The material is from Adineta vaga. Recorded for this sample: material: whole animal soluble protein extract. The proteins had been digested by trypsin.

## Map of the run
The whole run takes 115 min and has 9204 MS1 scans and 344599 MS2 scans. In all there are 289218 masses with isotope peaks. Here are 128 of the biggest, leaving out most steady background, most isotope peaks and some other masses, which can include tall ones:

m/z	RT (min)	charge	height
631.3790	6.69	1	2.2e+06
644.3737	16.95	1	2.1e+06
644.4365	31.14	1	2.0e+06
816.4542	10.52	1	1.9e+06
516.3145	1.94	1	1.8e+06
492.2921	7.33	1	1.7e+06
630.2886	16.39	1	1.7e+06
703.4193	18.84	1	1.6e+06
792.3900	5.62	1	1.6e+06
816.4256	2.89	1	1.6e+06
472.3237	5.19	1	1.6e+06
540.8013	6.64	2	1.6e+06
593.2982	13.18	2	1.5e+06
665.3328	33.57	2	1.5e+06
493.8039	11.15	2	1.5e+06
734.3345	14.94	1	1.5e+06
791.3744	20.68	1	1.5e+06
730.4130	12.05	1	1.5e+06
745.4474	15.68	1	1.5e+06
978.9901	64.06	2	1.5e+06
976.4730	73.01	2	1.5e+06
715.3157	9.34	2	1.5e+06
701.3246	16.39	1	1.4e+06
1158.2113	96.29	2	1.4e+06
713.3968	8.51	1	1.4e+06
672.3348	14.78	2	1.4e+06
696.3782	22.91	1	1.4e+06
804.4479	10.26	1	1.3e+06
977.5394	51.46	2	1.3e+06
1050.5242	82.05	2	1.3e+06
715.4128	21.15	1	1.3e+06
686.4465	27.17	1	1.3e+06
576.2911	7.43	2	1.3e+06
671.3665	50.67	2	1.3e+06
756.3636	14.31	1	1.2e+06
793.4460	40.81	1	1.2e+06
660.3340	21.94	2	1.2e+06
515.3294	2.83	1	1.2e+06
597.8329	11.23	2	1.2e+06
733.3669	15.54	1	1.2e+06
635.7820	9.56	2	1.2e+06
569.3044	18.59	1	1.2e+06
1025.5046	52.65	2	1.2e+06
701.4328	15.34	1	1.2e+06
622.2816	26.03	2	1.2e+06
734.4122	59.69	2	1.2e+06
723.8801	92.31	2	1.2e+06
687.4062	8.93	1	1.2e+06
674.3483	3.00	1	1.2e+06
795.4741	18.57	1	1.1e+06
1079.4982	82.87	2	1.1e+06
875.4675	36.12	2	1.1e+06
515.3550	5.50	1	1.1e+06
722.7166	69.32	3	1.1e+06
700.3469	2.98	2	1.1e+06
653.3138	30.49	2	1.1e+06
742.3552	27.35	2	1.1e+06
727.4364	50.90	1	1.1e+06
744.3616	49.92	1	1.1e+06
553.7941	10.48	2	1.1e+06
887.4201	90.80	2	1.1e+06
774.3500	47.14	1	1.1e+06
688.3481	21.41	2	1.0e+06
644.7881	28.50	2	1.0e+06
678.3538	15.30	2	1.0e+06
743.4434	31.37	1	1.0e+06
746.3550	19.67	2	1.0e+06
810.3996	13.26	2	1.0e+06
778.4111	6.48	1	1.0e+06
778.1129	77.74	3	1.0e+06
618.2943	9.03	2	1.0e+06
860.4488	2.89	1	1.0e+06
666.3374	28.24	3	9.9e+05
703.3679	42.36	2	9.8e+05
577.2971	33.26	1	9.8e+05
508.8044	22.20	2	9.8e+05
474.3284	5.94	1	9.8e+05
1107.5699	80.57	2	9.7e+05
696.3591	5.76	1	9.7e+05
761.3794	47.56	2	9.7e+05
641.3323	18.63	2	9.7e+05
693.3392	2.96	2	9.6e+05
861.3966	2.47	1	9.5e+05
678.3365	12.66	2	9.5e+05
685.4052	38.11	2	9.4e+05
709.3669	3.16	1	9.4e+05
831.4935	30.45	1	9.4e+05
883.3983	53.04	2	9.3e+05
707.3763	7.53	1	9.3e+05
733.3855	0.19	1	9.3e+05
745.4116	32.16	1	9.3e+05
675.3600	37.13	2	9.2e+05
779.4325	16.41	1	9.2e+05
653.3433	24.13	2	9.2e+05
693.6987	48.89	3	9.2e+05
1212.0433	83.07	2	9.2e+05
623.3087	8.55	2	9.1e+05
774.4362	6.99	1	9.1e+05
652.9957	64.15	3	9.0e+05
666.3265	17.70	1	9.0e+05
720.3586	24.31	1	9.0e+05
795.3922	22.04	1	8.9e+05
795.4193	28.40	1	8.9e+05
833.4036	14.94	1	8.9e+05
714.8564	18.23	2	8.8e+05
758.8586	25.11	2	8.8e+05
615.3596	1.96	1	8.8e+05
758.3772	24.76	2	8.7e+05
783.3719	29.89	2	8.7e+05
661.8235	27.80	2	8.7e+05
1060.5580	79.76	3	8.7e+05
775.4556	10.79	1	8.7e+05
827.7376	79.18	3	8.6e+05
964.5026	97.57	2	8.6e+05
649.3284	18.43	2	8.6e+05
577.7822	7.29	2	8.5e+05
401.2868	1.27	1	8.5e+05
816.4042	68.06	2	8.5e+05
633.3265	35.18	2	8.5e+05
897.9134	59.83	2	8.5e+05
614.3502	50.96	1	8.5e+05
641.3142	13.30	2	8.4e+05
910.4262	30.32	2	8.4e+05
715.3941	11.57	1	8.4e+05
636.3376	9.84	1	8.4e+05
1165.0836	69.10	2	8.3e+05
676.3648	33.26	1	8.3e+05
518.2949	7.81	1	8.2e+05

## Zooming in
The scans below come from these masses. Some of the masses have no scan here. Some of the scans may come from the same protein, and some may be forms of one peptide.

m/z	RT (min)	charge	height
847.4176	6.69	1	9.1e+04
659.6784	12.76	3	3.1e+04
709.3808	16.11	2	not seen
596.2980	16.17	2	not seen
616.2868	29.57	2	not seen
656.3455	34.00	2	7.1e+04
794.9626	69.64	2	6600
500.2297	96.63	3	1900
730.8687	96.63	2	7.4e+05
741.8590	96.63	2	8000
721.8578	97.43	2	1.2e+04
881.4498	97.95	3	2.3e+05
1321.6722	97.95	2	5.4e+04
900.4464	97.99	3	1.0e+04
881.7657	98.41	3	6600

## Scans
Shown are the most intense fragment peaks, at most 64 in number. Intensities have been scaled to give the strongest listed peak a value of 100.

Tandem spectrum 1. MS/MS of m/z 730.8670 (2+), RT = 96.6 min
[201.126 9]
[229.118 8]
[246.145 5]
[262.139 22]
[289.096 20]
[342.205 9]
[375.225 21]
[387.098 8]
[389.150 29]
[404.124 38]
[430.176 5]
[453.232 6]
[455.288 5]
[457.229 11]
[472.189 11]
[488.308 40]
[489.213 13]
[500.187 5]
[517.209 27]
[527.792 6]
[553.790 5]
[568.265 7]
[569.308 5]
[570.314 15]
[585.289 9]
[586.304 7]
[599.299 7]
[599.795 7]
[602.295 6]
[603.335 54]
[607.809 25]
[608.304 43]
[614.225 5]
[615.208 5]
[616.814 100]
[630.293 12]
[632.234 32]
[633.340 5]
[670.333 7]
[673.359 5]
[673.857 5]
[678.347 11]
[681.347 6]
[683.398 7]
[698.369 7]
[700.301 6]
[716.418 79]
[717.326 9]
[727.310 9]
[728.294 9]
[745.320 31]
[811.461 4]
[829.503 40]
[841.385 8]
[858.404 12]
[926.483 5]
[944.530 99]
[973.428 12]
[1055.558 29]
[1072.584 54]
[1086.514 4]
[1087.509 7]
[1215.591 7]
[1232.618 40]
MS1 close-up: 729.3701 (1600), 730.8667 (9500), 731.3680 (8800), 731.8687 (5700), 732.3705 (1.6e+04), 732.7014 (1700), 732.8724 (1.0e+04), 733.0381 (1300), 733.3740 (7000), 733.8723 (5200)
Peak identities: 201.126 -> a2, 229.118 -> b2, 262.139 -> y2, 289.096 -> internal C(cam)Q, 342.205 -> internal DIL, 375.225 -> y3, 389.150 -> b3, 404.124 -> internal C(cam)QD, 455.288 -> internal ILDL, 457.229 -> internal DILD, 488.308 -> y4, 489.213 -> a4, 500.187 -> b4-17, 517.209 -> b4, 527.792 -> y9-18(2+), 586.304 -> y5-17, 603.335 -> y5, 607.809 -> y10-18(2+), 608.304 -> y10-17(2+), 614.225 -> b5-18, 615.208 -> b5-17, 616.814 -> y10(2+), 632.234 -> b5, 673.359 -> y11(2+), 673.857 -> y11(2+) isotope, 716.418 -> y6, 717.326 -> a6, 727.310 -> b6-18, 728.294 -> b6-17, 745.320 -> b6, 829.503 -> y7, 858.404 -> b7, 944.530 -> y8, 973.428 -> b8, 1055.558 -> y9-17, 1072.584 -> y9, 1086.514 -> b9, 1215.591 -> y10-17, 1232.618 -> y10
Peptide matches:
- DIC(cam)QDILDLLDK - 0.99

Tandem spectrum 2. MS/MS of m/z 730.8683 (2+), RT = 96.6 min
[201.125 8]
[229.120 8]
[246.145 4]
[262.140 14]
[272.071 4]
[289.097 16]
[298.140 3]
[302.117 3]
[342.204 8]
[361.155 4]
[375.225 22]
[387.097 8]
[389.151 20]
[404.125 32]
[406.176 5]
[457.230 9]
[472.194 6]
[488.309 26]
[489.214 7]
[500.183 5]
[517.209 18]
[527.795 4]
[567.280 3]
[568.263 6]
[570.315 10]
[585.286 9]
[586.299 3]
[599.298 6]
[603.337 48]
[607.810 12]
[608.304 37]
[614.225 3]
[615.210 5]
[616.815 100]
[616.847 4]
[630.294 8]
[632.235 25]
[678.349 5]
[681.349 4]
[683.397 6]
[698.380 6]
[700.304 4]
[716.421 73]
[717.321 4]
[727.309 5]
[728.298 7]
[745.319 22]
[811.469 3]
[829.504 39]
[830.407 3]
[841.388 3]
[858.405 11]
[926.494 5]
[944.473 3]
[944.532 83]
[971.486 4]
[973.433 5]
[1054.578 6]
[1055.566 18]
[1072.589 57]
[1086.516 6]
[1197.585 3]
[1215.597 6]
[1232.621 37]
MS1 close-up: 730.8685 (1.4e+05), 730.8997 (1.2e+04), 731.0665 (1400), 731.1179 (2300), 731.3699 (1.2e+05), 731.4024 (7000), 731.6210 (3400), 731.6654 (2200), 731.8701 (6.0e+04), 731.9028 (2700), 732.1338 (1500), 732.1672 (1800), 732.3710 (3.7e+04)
The same precursor as scan 1 and at about the same time. Shared peaks include that scan's y4, y5, y6, y7, y8, y9, y10 and y10(2+).
Peak identities: 201.125 -> a2, 229.120 -> b2, 262.140 -> y2, 289.097 -> internal C(cam)Q, 342.204 -> internal DIL, 361.155 -> a3, 375.225 -> y3, 389.151 -> b3, 404.125 -> internal C(cam)QD, 457.230 -> internal DILD, 488.309 -> y4, 489.214 -> a4, 500.183 -> b4-17, 517.209 -> b4, 527.795 -> y9-18(2+), 603.337 -> y5, 607.810 -> y10-18(2+), 608.304 -> y10-17(2+), 614.225 -> b5-18, 615.210 -> b5-17, 616.815 -> y10(2+), 632.235 -> b5, 716.421 -> y6, 717.321 -> a6, 727.309 -> b6-18, 728.298 -> b6-17, 745.319 -> b6, 829.504 -> y7, 830.407 -> a7, 858.405 -> b7, 944.532 -> y8, 973.433 -> b8, 1054.578 -> y9-18, 1055.566 -> y9-17, 1072.589 -> y9, 1086.516 -> b9, 1215.597 -> y10-17, 1232.621 -> y10
Peptide matches:
- DIC(cam)QDILDLLDK - 0.99

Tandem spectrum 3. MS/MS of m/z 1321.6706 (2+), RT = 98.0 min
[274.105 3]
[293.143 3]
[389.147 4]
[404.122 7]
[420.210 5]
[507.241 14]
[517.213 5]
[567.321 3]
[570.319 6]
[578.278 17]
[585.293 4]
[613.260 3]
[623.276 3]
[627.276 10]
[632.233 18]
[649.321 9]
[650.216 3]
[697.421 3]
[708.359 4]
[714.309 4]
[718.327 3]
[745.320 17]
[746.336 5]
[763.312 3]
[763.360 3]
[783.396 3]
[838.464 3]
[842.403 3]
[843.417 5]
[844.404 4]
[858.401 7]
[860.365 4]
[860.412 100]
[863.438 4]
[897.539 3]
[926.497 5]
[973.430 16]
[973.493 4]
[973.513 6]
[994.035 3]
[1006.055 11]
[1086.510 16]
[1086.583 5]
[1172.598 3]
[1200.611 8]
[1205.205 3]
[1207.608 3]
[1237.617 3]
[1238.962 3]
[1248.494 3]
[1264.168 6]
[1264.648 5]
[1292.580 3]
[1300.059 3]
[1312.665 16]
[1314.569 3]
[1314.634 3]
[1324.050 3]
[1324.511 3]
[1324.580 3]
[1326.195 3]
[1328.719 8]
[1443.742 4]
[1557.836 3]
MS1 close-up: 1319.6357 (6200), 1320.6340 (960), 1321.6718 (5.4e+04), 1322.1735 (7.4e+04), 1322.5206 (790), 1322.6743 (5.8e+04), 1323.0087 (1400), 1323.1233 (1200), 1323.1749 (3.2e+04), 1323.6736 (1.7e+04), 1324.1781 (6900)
Against scan 2, this peptide measures about 1181.60 Da heavier. Shared peaks include scan 2's b3, b4, b5, b6, b7, b8 and b9. Moved by the same mass, divided by the ion's charge: that scan's y2 to 1443.742 (y14 here), y10(2+) to 1207.608 (y22(2+) here).
Peak identities: 274.105 -> internal SGE, 389.147 -> b3, 404.122 -> internal C(cam)QD, 420.210 -> y4, 507.241 -> y5, 517.213 -> b4, 578.278 -> y6, 632.233 -> b5, 649.321 -> y7, 745.320 -> b6, 746.336 -> y8-17, 763.360 -> y8, 842.403 -> y9-18, 858.401 -> b7, 860.412 -> y9, 973.430 -> b8, 973.493 -> y10, 1006.055 -> y19(2+), 1086.510 -> b9, 1086.583 -> y11, 1200.611 -> y12, 1207.608 -> y22(2+), 1264.168 -> y23(2+), 1312.665 -> precursor-18(2+), 1314.634 -> b11, 1328.719 -> y13, 1443.742 -> y14
Peptide matches:
- DIC(cam)QDILDLLDKNLLPNAASGESK - 0.99

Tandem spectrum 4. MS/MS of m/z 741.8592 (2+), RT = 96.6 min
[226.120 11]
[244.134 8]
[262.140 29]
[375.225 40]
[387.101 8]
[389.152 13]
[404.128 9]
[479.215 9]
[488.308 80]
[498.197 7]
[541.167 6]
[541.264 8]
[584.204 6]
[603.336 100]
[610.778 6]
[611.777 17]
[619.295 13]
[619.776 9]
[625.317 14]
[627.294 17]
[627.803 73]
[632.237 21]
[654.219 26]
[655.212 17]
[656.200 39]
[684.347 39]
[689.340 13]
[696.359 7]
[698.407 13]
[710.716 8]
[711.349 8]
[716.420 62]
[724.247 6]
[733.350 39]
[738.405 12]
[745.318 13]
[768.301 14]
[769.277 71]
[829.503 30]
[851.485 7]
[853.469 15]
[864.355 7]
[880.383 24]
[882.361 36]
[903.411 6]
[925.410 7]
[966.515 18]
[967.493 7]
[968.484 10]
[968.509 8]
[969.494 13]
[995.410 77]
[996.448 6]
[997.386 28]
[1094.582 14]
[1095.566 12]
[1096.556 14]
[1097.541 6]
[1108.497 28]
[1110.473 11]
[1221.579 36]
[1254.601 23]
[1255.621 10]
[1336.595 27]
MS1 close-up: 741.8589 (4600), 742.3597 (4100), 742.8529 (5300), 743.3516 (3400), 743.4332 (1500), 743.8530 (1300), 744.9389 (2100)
Against scan 2, this peptide measures about 21.98 Da heavier. Recurring here: that scan's b3, b5, b6, y2, y3 and y4. Moved by the same mass: that scan's b8 to 995.410, b9 to 1108.497, y5 to 625.317, y6 to 738.405, y7 to 851.485.
Peak identities: 262.140 -> y2, 375.225 -> y3, 389.152 -> b3, 479.215 -> internal DILD(na), 488.308 -> y4, 619.295 -> y10-17(2+), 625.317 -> y5, 627.803 -> y10(2+), 632.237 -> b5, 684.347 -> y11(2+), 733.350 -> precursor-17(2+), 738.405 -> y6, 745.318 -> b6, 851.485 -> y7, 966.515 -> y8, 995.410 -> b8, 1094.582 -> y9, 1108.497 -> b9, 1221.579 -> b10, 1254.601 -> y10, 1336.595 -> b11
Peptide matches:
- DIC(cam)QDILDLLDK and a sodium ion in place of a proton (+21.982 Da), position not fixed by the fragments - 0.90

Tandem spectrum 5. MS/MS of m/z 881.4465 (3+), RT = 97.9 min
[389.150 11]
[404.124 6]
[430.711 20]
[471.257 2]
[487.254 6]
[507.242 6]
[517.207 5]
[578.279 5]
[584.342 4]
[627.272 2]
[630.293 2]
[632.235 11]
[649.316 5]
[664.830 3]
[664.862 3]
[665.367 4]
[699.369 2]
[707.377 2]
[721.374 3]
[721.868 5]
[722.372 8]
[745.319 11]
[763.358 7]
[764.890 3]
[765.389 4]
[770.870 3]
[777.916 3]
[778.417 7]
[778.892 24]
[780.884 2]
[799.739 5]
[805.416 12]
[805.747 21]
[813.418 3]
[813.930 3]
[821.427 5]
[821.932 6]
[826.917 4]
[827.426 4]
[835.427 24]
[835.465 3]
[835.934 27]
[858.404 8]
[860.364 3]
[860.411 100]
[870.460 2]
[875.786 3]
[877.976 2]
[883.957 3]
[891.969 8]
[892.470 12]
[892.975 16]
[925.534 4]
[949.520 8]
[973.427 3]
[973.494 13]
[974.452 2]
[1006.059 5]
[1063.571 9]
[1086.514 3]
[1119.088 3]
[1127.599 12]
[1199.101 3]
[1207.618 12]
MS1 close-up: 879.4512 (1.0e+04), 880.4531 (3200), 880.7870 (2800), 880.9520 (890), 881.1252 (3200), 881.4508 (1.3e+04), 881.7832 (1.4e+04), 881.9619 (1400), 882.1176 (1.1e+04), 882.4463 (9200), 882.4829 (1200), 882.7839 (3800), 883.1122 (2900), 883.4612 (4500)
Same neutral mass as scan 3, at another charge and at about the same time. Recurring here: that scan's y5, y6, y7, y8, y9, y10, y19(2+) and y22(2+).
Peak identities: 389.150 -> b3, 404.124 -> internal C(cam)QD, 430.711 -> y9(2+), 471.257 -> internal LDKN, 487.254 -> y10(2+), 507.242 -> y5, 517.207 -> b4, 578.279 -> y6, 632.235 -> b5, 649.316 -> y7, 664.862 -> y13(2+), 665.367 -> y13(2+) isotope, 721.868 -> b12(2+), 722.372 -> y14(2+), 745.319 -> b6, 763.358 -> y8, 778.892 -> b13(2+), 805.416 -> y22(3+), 805.747 -> y22(3+) isotope, 826.917 -> b14-17(2+), 827.426 -> b14-17(2+) isotope, 835.427 -> b14(2+), 835.465 -> y16(2+), 835.934 -> b14(2+) isotope, 858.404 -> b7, 860.411 -> y9, 891.969 -> b15(2+), 892.470 -> b15(2+) isotope, 892.975 -> y17(2+), 949.520 -> y18(2+), 973.427 -> b8, 973.494 -> y10, 1006.059 -> y19(2+), 1063.571 -> y20(2+), 1086.514 -> b9, 1119.088 -> y21-17(2+), 1127.599 -> y21(2+), 1199.101 -> y22-17(2+), 1207.618 -> y22(2+)
Peptide matches:
- DIC(cam)QDILDLLDKNLLPNAASGESK - 0.99

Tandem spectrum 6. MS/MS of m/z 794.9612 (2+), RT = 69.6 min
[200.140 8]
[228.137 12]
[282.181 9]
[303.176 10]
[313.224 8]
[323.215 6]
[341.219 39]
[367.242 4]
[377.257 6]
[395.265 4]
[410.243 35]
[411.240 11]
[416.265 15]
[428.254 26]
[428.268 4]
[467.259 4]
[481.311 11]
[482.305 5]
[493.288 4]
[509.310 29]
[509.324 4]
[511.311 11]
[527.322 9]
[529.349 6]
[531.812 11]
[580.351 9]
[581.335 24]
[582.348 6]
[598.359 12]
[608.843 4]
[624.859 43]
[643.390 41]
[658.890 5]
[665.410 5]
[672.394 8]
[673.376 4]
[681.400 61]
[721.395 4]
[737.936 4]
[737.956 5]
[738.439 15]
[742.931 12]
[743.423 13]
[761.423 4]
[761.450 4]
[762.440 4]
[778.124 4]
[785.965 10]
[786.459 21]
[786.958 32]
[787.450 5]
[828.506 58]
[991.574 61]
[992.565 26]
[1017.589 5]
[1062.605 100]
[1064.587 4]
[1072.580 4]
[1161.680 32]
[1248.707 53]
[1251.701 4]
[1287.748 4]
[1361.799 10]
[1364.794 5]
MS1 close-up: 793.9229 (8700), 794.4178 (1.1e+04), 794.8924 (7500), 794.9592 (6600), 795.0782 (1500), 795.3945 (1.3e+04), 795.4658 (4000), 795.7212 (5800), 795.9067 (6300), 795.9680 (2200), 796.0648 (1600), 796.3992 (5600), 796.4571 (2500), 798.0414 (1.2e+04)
Peak identities: 200.140 -> a2, 228.137 -> b2, 303.176 -> y3, 313.224 -> a3, 323.215 -> b3-18, 341.219 -> b3, 410.243 -> b4-18, 416.265 -> y4, 428.254 -> b4, 509.310 -> b5-18, 527.322 -> b5, 529.349 -> y5, 531.812 -> y9(2+), 580.351 -> b6-18, 581.335 -> y10(2+), 598.359 -> b6, 624.859 -> y11(2+), 643.390 -> y6, 672.394 -> b12(2+), 681.400 -> y12(2+), 737.936 -> y13(2+), 743.423 -> b7-18, 761.423 -> b7, 785.965 -> precursor-18(2+), 786.459 -> precursor-17(2+), 786.958 -> precursor-17(2+) isotope, 828.506 -> y7, 991.574 -> y8, 1062.605 -> y9, 1161.680 -> y10, 1248.707 -> y11, 1361.799 -> y12
Peptide matches:
- NLLSVAYK(cam)NLIGAR - 0.90

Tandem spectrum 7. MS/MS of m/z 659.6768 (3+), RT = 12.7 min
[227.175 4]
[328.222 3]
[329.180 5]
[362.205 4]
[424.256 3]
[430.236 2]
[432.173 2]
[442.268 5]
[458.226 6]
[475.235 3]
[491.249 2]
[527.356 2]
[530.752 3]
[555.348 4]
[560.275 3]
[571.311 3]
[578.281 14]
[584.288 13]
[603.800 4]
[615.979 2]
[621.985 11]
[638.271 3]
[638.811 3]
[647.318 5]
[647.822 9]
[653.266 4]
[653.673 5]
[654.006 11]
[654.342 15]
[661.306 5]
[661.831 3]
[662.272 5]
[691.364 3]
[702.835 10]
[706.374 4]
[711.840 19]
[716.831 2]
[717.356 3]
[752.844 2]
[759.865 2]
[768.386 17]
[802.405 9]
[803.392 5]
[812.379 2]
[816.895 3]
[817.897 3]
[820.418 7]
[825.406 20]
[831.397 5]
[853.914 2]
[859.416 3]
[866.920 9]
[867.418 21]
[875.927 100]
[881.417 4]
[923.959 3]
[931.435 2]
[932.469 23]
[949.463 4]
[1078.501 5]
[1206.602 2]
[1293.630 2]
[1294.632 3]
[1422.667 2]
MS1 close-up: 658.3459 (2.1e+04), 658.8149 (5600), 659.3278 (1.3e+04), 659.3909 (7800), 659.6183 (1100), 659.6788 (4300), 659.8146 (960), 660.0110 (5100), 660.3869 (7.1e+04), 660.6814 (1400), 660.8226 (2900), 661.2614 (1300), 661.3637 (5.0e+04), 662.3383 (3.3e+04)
Peak identities: 227.175 -> b2, 328.222 -> b3, 329.180 -> internal ITN, 424.256 -> b4-18, 432.173 -> internal SE(me)NS, 442.268 -> b4, 458.226 -> internal TNIE, 475.235 -> y8(2+), 491.249 -> y4, 527.356 -> a5, 530.752 -> y9-18(2+), 555.348 -> b5, 560.275 -> y5-18, 578.281 -> y5, 584.288 -> y15(3+), 603.800 -> y10(2+), 621.985 -> y16(3+), 638.811 -> y11-17(2+), 647.318 -> y11(2+), 653.673 -> precursor-18(3+), 654.006 -> precursor-17(3+), 654.342 -> precursor-17(3+) isotope, 691.364 -> b12-18(2+), 702.835 -> y12-18(2+), 706.374 -> y6, 711.840 -> y12(2+), 759.865 -> y13-17(2+), 768.386 -> y13(2+), 802.405 -> y7-18, 803.392 -> y7-17, 816.895 -> y14-17(2+), 820.418 -> y7, 825.406 -> y14(2+), 866.920 -> y15-18(2+), 867.418 -> y15-17(2+), 875.927 -> y15(2+), 923.959 -> y16-17(2+), 931.435 -> y8-18, 932.469 -> y16(2+), 949.463 -> y8, 1078.501 -> y9, 1206.602 -> y10, 1293.630 -> y11, 1294.632 -> y11 isotope, 1422.667 -> y12
Peptide matches:
- IITNIESKEENKSE(me)NSK - 0.50
- IITNIESKEENKSENSK(me) - 0.15

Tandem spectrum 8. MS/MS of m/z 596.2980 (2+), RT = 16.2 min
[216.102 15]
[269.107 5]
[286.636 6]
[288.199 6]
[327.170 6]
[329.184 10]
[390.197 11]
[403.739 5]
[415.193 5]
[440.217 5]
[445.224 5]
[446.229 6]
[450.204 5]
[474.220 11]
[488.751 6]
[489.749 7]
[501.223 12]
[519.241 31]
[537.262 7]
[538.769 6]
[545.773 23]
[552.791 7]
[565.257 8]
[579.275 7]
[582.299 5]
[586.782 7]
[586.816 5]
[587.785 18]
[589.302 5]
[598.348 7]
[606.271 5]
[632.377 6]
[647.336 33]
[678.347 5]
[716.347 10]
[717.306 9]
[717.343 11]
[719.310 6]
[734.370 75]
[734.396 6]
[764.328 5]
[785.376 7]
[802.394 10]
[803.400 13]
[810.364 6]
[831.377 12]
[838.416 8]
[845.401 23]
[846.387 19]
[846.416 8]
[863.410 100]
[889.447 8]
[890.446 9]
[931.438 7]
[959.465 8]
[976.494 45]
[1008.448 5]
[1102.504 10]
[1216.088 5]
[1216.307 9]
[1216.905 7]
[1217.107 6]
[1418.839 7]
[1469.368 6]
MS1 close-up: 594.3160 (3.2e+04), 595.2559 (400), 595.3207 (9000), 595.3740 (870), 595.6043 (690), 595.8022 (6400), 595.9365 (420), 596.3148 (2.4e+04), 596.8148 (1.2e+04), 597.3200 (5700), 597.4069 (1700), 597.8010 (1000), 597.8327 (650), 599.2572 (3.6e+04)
Peak identities: 329.184 -> b3, 390.197 -> y3, 440.217 -> b4-18, 474.220 -> internal ESKE, 488.751 -> y8(2+), 519.241 -> y4, 537.262 -> y9-17(2+), 545.773 -> y9(2+), 587.785 -> precursor-17(2+), 647.336 -> y5, 717.343 -> y6-17, 734.370 -> y6, 802.394 -> b7, 845.401 -> y7-18, 846.387 -> y7-17, 863.410 -> y7, 931.438 -> b8, 959.465 -> y8-17, 976.494 -> y8
Peptide matches:
- TNIESKEENK - 0.99

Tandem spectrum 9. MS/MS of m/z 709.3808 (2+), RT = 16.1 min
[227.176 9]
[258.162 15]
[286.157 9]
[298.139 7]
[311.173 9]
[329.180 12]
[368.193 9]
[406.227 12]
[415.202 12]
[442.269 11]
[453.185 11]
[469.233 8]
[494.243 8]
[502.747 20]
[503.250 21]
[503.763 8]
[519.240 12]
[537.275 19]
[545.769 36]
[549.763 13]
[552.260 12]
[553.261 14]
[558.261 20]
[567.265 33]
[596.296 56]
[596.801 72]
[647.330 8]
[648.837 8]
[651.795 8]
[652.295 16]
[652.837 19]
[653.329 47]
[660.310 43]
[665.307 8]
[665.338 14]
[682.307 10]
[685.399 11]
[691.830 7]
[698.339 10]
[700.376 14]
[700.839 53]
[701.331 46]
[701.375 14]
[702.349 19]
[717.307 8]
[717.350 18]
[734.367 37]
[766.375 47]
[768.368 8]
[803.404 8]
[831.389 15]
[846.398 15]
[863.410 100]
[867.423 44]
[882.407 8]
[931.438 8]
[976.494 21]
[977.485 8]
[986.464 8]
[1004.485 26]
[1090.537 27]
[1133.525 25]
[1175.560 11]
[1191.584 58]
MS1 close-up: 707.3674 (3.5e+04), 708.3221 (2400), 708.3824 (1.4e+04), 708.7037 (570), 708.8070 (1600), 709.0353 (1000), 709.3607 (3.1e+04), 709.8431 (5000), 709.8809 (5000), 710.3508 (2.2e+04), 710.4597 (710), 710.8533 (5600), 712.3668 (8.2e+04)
Relative to scan 8, the neutral mass is about 226.17 Da heavier. Shared peaks include scan 8's y4, y5, y6, y7, y8 and y9(2+).
Peak identities: 227.176 -> b2, 311.173 -> internal ITN-18, 329.180 -> internal ITN, 442.269 -> b4, 519.240 -> y4, 545.769 -> y9(2+), 596.296 -> y10(2+), 596.801 -> y10(2+) isotope, 647.330 -> y5, 652.837 -> y11(2+), 700.376 -> precursor-18(2+), 734.367 -> y6, 863.410 -> y7, 976.494 -> y8, 1090.537 -> y9, 1191.584 -> y10
Peptide matches:
- IITNIESKEENK - 0.99

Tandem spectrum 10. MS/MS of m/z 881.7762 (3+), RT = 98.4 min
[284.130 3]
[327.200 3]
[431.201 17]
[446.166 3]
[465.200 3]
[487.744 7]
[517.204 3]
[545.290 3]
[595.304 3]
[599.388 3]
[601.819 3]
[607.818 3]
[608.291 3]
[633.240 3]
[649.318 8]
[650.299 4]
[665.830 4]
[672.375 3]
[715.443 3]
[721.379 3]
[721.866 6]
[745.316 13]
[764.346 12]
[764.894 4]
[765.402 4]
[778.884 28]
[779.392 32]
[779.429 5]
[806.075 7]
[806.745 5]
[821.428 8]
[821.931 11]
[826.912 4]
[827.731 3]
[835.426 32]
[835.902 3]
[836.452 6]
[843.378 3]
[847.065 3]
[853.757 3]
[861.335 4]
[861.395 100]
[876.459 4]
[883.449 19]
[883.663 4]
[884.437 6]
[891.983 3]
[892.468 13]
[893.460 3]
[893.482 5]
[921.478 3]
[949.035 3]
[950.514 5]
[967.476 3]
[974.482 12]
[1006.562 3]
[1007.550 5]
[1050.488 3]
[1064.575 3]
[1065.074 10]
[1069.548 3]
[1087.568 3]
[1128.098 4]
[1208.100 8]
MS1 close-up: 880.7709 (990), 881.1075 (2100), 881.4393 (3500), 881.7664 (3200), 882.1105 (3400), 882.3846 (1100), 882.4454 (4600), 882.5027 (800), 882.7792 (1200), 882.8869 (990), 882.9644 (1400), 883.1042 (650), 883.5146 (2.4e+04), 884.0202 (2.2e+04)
Relative to scan 3, the neutral mass is about 0.98 Da heavier. Shared peaks include scan 3's b4, b6 and y7. Shifted by that mass, divided by the ion's charge: scan 3's y8 to 764.346, y9 to 861.395, y10 to 974.482, y11 to 1087.568, y19(2+) to 1006.562.
Peak identities: 431.201 -> y9(2+), 487.744 -> y10(2+), 517.204 -> b4, 649.318 -> y7, 721.866 -> b12(2+), 745.316 -> b6, 764.346 -> y8, 778.884 -> b13(2+), 779.392 -> b13(2+) isotope, 826.912 -> b14-17(2+), 835.426 -> b14(2+), 843.378 -> y9-18, 861.395 -> y9, 883.449 -> b15-17(2+), 891.983 -> b15(2+), 893.460 -> y17(2+), 974.482 -> y10, 1006.562 -> y19(2+), 1069.548 -> y11-18, 1087.568 -> y11, 1128.098 -> y21(2+), 1208.100 -> y22(2+)
Peptide matches:
- DIC(cam)QDILDLLDKNLLPN(deam)AASGESK - 0.95

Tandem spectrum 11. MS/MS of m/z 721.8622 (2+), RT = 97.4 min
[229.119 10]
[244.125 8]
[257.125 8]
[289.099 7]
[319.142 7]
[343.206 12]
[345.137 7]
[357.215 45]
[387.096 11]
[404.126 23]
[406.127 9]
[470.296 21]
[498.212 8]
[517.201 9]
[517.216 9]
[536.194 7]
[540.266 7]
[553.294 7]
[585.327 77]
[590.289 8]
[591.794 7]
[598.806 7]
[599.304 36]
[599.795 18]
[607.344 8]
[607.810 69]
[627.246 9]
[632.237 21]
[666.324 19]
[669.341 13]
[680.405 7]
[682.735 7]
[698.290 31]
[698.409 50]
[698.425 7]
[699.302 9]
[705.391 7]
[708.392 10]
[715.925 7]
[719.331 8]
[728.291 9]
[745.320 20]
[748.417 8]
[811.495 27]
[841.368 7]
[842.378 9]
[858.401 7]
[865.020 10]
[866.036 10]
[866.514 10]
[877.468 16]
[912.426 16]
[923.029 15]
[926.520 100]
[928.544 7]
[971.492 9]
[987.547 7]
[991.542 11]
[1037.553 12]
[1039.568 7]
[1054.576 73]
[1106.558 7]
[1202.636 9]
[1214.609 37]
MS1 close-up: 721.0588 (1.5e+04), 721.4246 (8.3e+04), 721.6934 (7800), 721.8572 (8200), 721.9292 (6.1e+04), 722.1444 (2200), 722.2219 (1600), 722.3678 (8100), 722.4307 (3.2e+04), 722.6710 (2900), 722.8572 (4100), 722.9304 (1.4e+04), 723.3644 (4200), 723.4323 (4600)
Compared with scan 1, the neutral mass is about 18.01 Da lighter. Shared peaks include that scan's b2, b4, b5, b6 and b7. Moved by the same mass: that scan's y2 to 244.125, y3 to 357.215, y4 to 470.296, y5 to 585.327, y6 to 698.409.
Peak identities: 229.119 -> b2, 244.125 -> y2, 289.099 -> internal C(cam)Q, 357.215 -> y3, 404.126 -> internal C(cam)QD, 470.296 -> y4, 517.201 -> b4, 585.327 -> y5, 598.806 -> y10-18(2+), 599.304 -> y10-17(2+), 607.810 -> y10(2+), 632.237 -> b5, 680.405 -> y6-18, 698.409 -> y6, 728.291 -> b6-17, 745.320 -> b6, 811.495 -> y7, 841.368 -> b7-17, 858.401 -> b7, 926.520 -> y8, 1037.553 -> y9-17, 1054.576 -> y9, 1214.609 -> y10
Peptide matches:
- DIC(cam)QDILDLLD(-h2o)K - 0.90

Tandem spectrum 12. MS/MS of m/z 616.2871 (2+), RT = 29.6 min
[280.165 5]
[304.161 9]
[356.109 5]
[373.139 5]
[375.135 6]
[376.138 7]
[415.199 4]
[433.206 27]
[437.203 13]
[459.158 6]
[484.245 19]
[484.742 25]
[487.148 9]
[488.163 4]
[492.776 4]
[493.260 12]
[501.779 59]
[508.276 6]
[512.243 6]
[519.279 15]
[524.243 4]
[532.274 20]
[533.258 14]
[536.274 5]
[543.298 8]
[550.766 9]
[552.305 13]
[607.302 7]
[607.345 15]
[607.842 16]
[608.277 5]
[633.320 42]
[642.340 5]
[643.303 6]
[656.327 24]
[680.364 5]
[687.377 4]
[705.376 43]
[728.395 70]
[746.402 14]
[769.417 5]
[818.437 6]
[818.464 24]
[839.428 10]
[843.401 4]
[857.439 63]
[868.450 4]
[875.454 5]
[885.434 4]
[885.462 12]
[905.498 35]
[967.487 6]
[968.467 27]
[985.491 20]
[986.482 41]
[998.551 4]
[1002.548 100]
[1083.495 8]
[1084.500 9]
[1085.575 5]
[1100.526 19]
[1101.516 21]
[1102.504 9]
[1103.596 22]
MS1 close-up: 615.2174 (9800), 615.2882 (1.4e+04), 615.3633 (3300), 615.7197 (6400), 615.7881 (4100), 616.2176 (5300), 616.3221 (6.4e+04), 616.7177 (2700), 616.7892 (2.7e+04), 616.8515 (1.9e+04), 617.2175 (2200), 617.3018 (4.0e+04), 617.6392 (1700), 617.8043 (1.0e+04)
Peak identities: 304.161 -> y2, 375.135 -> b3, 415.199 -> y3-18, 433.206 -> y3, 484.245 -> y8-18(2+), 484.742 -> y8-17(2+), 493.260 -> y8(2+), 532.274 -> y4, 550.766 -> y9(2+), 633.320 -> y5, 728.395 -> y6-18, 746.402 -> y6, 839.428 -> y7-18, 857.439 -> y7, 967.487 -> y8-18, 968.467 -> y8-17, 985.491 -> y8, 1083.495 -> y9-17, 1084.500 -> y9-17 isotope, 1100.526 -> y9
Peptide matches:
- MDQE(-h2o)LTVEER - 0.60
- MDQELT(-h2o)VEER - 0.10

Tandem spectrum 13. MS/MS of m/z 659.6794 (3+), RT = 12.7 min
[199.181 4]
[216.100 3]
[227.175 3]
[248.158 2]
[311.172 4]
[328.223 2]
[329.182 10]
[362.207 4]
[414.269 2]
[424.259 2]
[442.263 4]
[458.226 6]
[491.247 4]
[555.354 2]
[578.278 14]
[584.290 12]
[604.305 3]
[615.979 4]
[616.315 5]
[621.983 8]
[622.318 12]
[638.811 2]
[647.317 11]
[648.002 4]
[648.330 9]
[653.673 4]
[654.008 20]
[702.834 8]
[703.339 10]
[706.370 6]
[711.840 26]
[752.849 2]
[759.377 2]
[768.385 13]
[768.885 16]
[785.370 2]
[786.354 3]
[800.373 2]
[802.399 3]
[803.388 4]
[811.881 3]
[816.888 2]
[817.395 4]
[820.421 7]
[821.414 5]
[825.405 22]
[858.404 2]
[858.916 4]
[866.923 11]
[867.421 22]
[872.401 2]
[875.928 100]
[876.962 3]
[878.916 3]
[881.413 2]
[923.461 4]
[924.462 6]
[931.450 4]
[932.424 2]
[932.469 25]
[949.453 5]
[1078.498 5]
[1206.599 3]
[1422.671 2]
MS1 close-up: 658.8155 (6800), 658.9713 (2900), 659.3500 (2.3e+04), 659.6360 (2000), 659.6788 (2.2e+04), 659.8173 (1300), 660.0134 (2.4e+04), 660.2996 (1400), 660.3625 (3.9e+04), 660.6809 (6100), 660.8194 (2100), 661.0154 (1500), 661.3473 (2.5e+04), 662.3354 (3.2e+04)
Peak identities: no ion series assigned
Peptide matches: unknown

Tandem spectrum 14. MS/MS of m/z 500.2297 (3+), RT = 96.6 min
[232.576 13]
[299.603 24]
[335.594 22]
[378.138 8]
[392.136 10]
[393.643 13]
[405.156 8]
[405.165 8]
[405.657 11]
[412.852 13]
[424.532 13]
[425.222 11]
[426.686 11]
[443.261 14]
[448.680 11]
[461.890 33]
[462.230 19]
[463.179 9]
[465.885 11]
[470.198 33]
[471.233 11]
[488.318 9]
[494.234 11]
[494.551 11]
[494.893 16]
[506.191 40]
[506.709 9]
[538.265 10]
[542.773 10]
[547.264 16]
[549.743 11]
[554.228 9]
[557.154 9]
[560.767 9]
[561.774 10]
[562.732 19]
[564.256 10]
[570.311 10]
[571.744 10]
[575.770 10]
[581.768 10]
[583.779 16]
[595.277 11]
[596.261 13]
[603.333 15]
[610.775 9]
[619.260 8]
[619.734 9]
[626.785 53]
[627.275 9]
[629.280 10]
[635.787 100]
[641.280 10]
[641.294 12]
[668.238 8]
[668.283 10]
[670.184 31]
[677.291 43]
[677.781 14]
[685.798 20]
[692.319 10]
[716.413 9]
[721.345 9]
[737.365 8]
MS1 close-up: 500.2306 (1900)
Relative to scan 2, this peptide measures about 37.95 Da heavier. Recurring here: scan 2's y4, y5 and y6. Shifted by that mass, divided by the ion's charge: scan 2's b5 to 670.184, y10(2+) to 635.787.
Peak identities: 461.890 -> y11(3+), 488.318 -> y4, 494.234 -> precursor-18(3+), 494.551 -> precursor-17(3+), 547.264 -> y9-17(2+), 603.333 -> y5, 626.785 -> y10-18(2+), 627.275 -> y10-17(2+), 635.787 -> y10(2+), 670.184 -> b5, 692.319 -> y11(2+), 716.413 -> y6
Peptide matches:
- DIC(cam)QDILDLLDK with a calcium ion in place of two protons (+37.947 Da) (unlocalised) - 0.90

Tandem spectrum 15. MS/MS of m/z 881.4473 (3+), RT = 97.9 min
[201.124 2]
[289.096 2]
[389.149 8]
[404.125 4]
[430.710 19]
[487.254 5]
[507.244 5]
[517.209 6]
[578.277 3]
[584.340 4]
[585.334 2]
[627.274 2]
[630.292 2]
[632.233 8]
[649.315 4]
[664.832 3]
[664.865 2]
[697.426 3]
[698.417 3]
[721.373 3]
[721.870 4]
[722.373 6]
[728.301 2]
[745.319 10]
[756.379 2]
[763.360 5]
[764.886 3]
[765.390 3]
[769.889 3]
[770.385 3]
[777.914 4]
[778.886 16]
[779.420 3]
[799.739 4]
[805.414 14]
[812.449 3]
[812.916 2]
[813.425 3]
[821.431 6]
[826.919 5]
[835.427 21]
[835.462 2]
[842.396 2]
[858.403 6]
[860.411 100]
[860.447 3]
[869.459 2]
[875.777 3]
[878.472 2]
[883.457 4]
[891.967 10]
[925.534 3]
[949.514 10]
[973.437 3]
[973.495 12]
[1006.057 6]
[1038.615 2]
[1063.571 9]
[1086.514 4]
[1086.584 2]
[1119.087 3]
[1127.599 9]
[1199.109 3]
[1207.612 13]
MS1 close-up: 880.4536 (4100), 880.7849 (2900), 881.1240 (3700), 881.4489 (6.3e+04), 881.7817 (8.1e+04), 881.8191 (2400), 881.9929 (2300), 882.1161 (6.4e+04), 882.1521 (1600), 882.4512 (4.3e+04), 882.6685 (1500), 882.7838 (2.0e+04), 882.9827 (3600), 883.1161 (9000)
Same precursor as scan 5 and at about the same time. Shared peaks include scan 5's y14(2+), y16(2+), y18(2+), y19(2+), y20(2+), y21(2+), y22(2+) and y22(3+).
Peak identities: 201.124 -> a2, 289.096 -> internal C(cam)Q, 389.149 -> b3, 404.125 -> internal C(cam)QD, 430.710 -> y9(2+), 487.254 -> y10(2+), 507.244 -> y5, 517.209 -> b4, 578.277 -> y6, 632.233 -> b5, 649.315 -> y7, 664.865 -> y13(2+), 721.870 -> b12(2+), 722.373 -> y14(2+), 728.301 -> b6-17, 745.319 -> b6, 763.360 -> y8, 769.889 -> b13-18(2+), 770.385 -> b13-18(2+) isotope, 778.886 -> b13(2+), 805.414 -> y22(3+), 826.919 -> b14-17(2+), 835.427 -> b14(2+), 835.462 -> y16(2+), 842.396 -> y9-18, 858.403 -> b7, 860.411 -> y9, 875.777 -> precursor-17(3+), 883.457 -> b15-17(2+), 891.967 -> b15(2+), 949.514 -> y18(2+), 973.437 -> b8, 973.495 -> y10, 1006.057 -> y19(2+), 1063.571 -> y20(2+), 1086.514 -> b9, 1086.584 -> y11, 1119.087 -> y21-17(2+), 1127.599 -> y21(2+), 1199.109 -> y22-17(2+), 1207.612 -> y22(2+)
Peptide matches:
- DIC(cam)QDILDLLDKNLLPNAASGESK - 0.99

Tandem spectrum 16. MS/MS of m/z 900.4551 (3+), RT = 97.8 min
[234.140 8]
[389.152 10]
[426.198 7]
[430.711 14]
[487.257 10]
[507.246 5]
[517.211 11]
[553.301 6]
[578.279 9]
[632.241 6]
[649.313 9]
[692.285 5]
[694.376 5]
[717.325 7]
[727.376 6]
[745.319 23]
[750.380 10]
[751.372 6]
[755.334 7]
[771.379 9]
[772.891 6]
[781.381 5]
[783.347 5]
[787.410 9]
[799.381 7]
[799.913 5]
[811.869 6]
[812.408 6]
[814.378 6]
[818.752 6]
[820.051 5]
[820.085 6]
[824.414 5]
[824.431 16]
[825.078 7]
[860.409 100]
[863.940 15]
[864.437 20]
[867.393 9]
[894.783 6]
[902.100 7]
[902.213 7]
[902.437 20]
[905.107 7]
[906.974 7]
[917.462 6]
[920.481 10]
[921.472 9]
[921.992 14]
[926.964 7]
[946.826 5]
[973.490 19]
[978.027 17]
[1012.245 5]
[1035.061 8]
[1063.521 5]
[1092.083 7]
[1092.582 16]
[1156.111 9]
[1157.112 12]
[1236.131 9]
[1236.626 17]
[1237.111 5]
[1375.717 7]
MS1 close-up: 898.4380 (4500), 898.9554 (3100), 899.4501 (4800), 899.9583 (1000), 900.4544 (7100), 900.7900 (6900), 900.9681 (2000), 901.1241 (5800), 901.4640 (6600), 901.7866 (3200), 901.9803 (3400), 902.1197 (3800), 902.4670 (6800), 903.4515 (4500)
Compared with scan 3, the neutral mass is about 57.02 Da heavier. Recurring here: scan 3's b4, b5, b6, y5, y6, y7, y9 and y10. Moved by the same mass, divided by the ion's charge: that scan's y22(2+) to 1236.131.
Peak identities: 389.152 -> b3, 430.711 -> y9(2+), 487.257 -> y10(2+), 507.246 -> y5, 517.211 -> b4, 578.279 -> y6, 632.241 -> b5, 649.313 -> y7, 717.325 -> a6, 745.319 -> b6, 750.380 -> b12(2+), 860.409 -> y9, 863.940 -> b14(2+), 864.437 -> b14(2+) isotope, 894.783 -> precursor-17(3+), 920.481 -> b15(2+), 921.472 -> y17(2+), 973.490 -> y10, 978.027 -> y18(2+), 1092.083 -> y20(2+), 1092.582 -> y20(2+) isotope, 1156.111 -> y21(2+), 1236.131 -> y22(2+), 1236.626 -> y22(2+) isotope
Peptide matches:
- DIC(cam)QDILDLLDK(cam)NLLPNAASGESK - 0.65

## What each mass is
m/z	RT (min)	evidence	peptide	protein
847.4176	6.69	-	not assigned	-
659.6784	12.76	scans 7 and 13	IITNIESKEENKSE(me)NSK (uncertain)	14-3-3 protein epsilon (A0A815H153), if the peptide is right
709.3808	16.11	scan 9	IITNIESKEENK	14-3-3 protein epsilon (A0A815H153)
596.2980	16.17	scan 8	TNIESKEENK	14-3-3 protein epsilon (A0A815H153)
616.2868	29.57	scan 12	MDQE(-h2o)LTVEER (uncertain)	14-3-3 protein epsilon (A0A815H153), if the peptide is right
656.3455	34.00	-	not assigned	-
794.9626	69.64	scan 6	NLLSVAYK(cam)NLIGAR	14-3-3 protein epsilon (A0A815H153)
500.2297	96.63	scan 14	DIC(cam)QDILDLLDK, carrying a calcium ion in place of two protons (+37.947 Da) at an undetermined site	14-3-3 protein epsilon (A0A815H153)
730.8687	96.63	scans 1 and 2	DIC(cam)QDILDLLDK	14-3-3 protein epsilon (A0A815H153)
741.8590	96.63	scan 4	DIC(cam)QDILDLLDK and a sodium ion in place of a proton (+21.982 Da), position not fixed by the fragments	14-3-3 protein epsilon (A0A815H153)
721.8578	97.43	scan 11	DIC(cam)QDILDLLD(-h2o)K	14-3-3 protein epsilon (A0A815H153)
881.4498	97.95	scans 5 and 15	DIC(cam)QDILDLLDKNLLPNAASGESK	14-3-3 protein epsilon (A0A815H153)
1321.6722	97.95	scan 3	DIC(cam)QDILDLLDKNLLPNAASGESK	14-3-3 protein epsilon (A0A815H153)
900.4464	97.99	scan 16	DIC(cam)QDILDLLDK(cam)NLLPNAASGESK (uncertain)	14-3-3 protein epsilon (A0A815H153), if the peptide is right
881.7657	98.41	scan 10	DIC(cam)QDILDLLDKNLLPN(deam)AASGESK	14-3-3 protein epsilon (A0A815H153)

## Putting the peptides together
- Scans 1, 2, 3, 4, 5, 6, 8, 9, 10, 11, 14 and 15: 5 peptides of 14-3-3 protein epsilon (EDS130_LOCUS19918, A0A815H153, Adineta ricciae). These scans cover residues 44-57, 63-74 and 96-119 of its 255 residues. Scans 7, 12 and 16 may belong here too.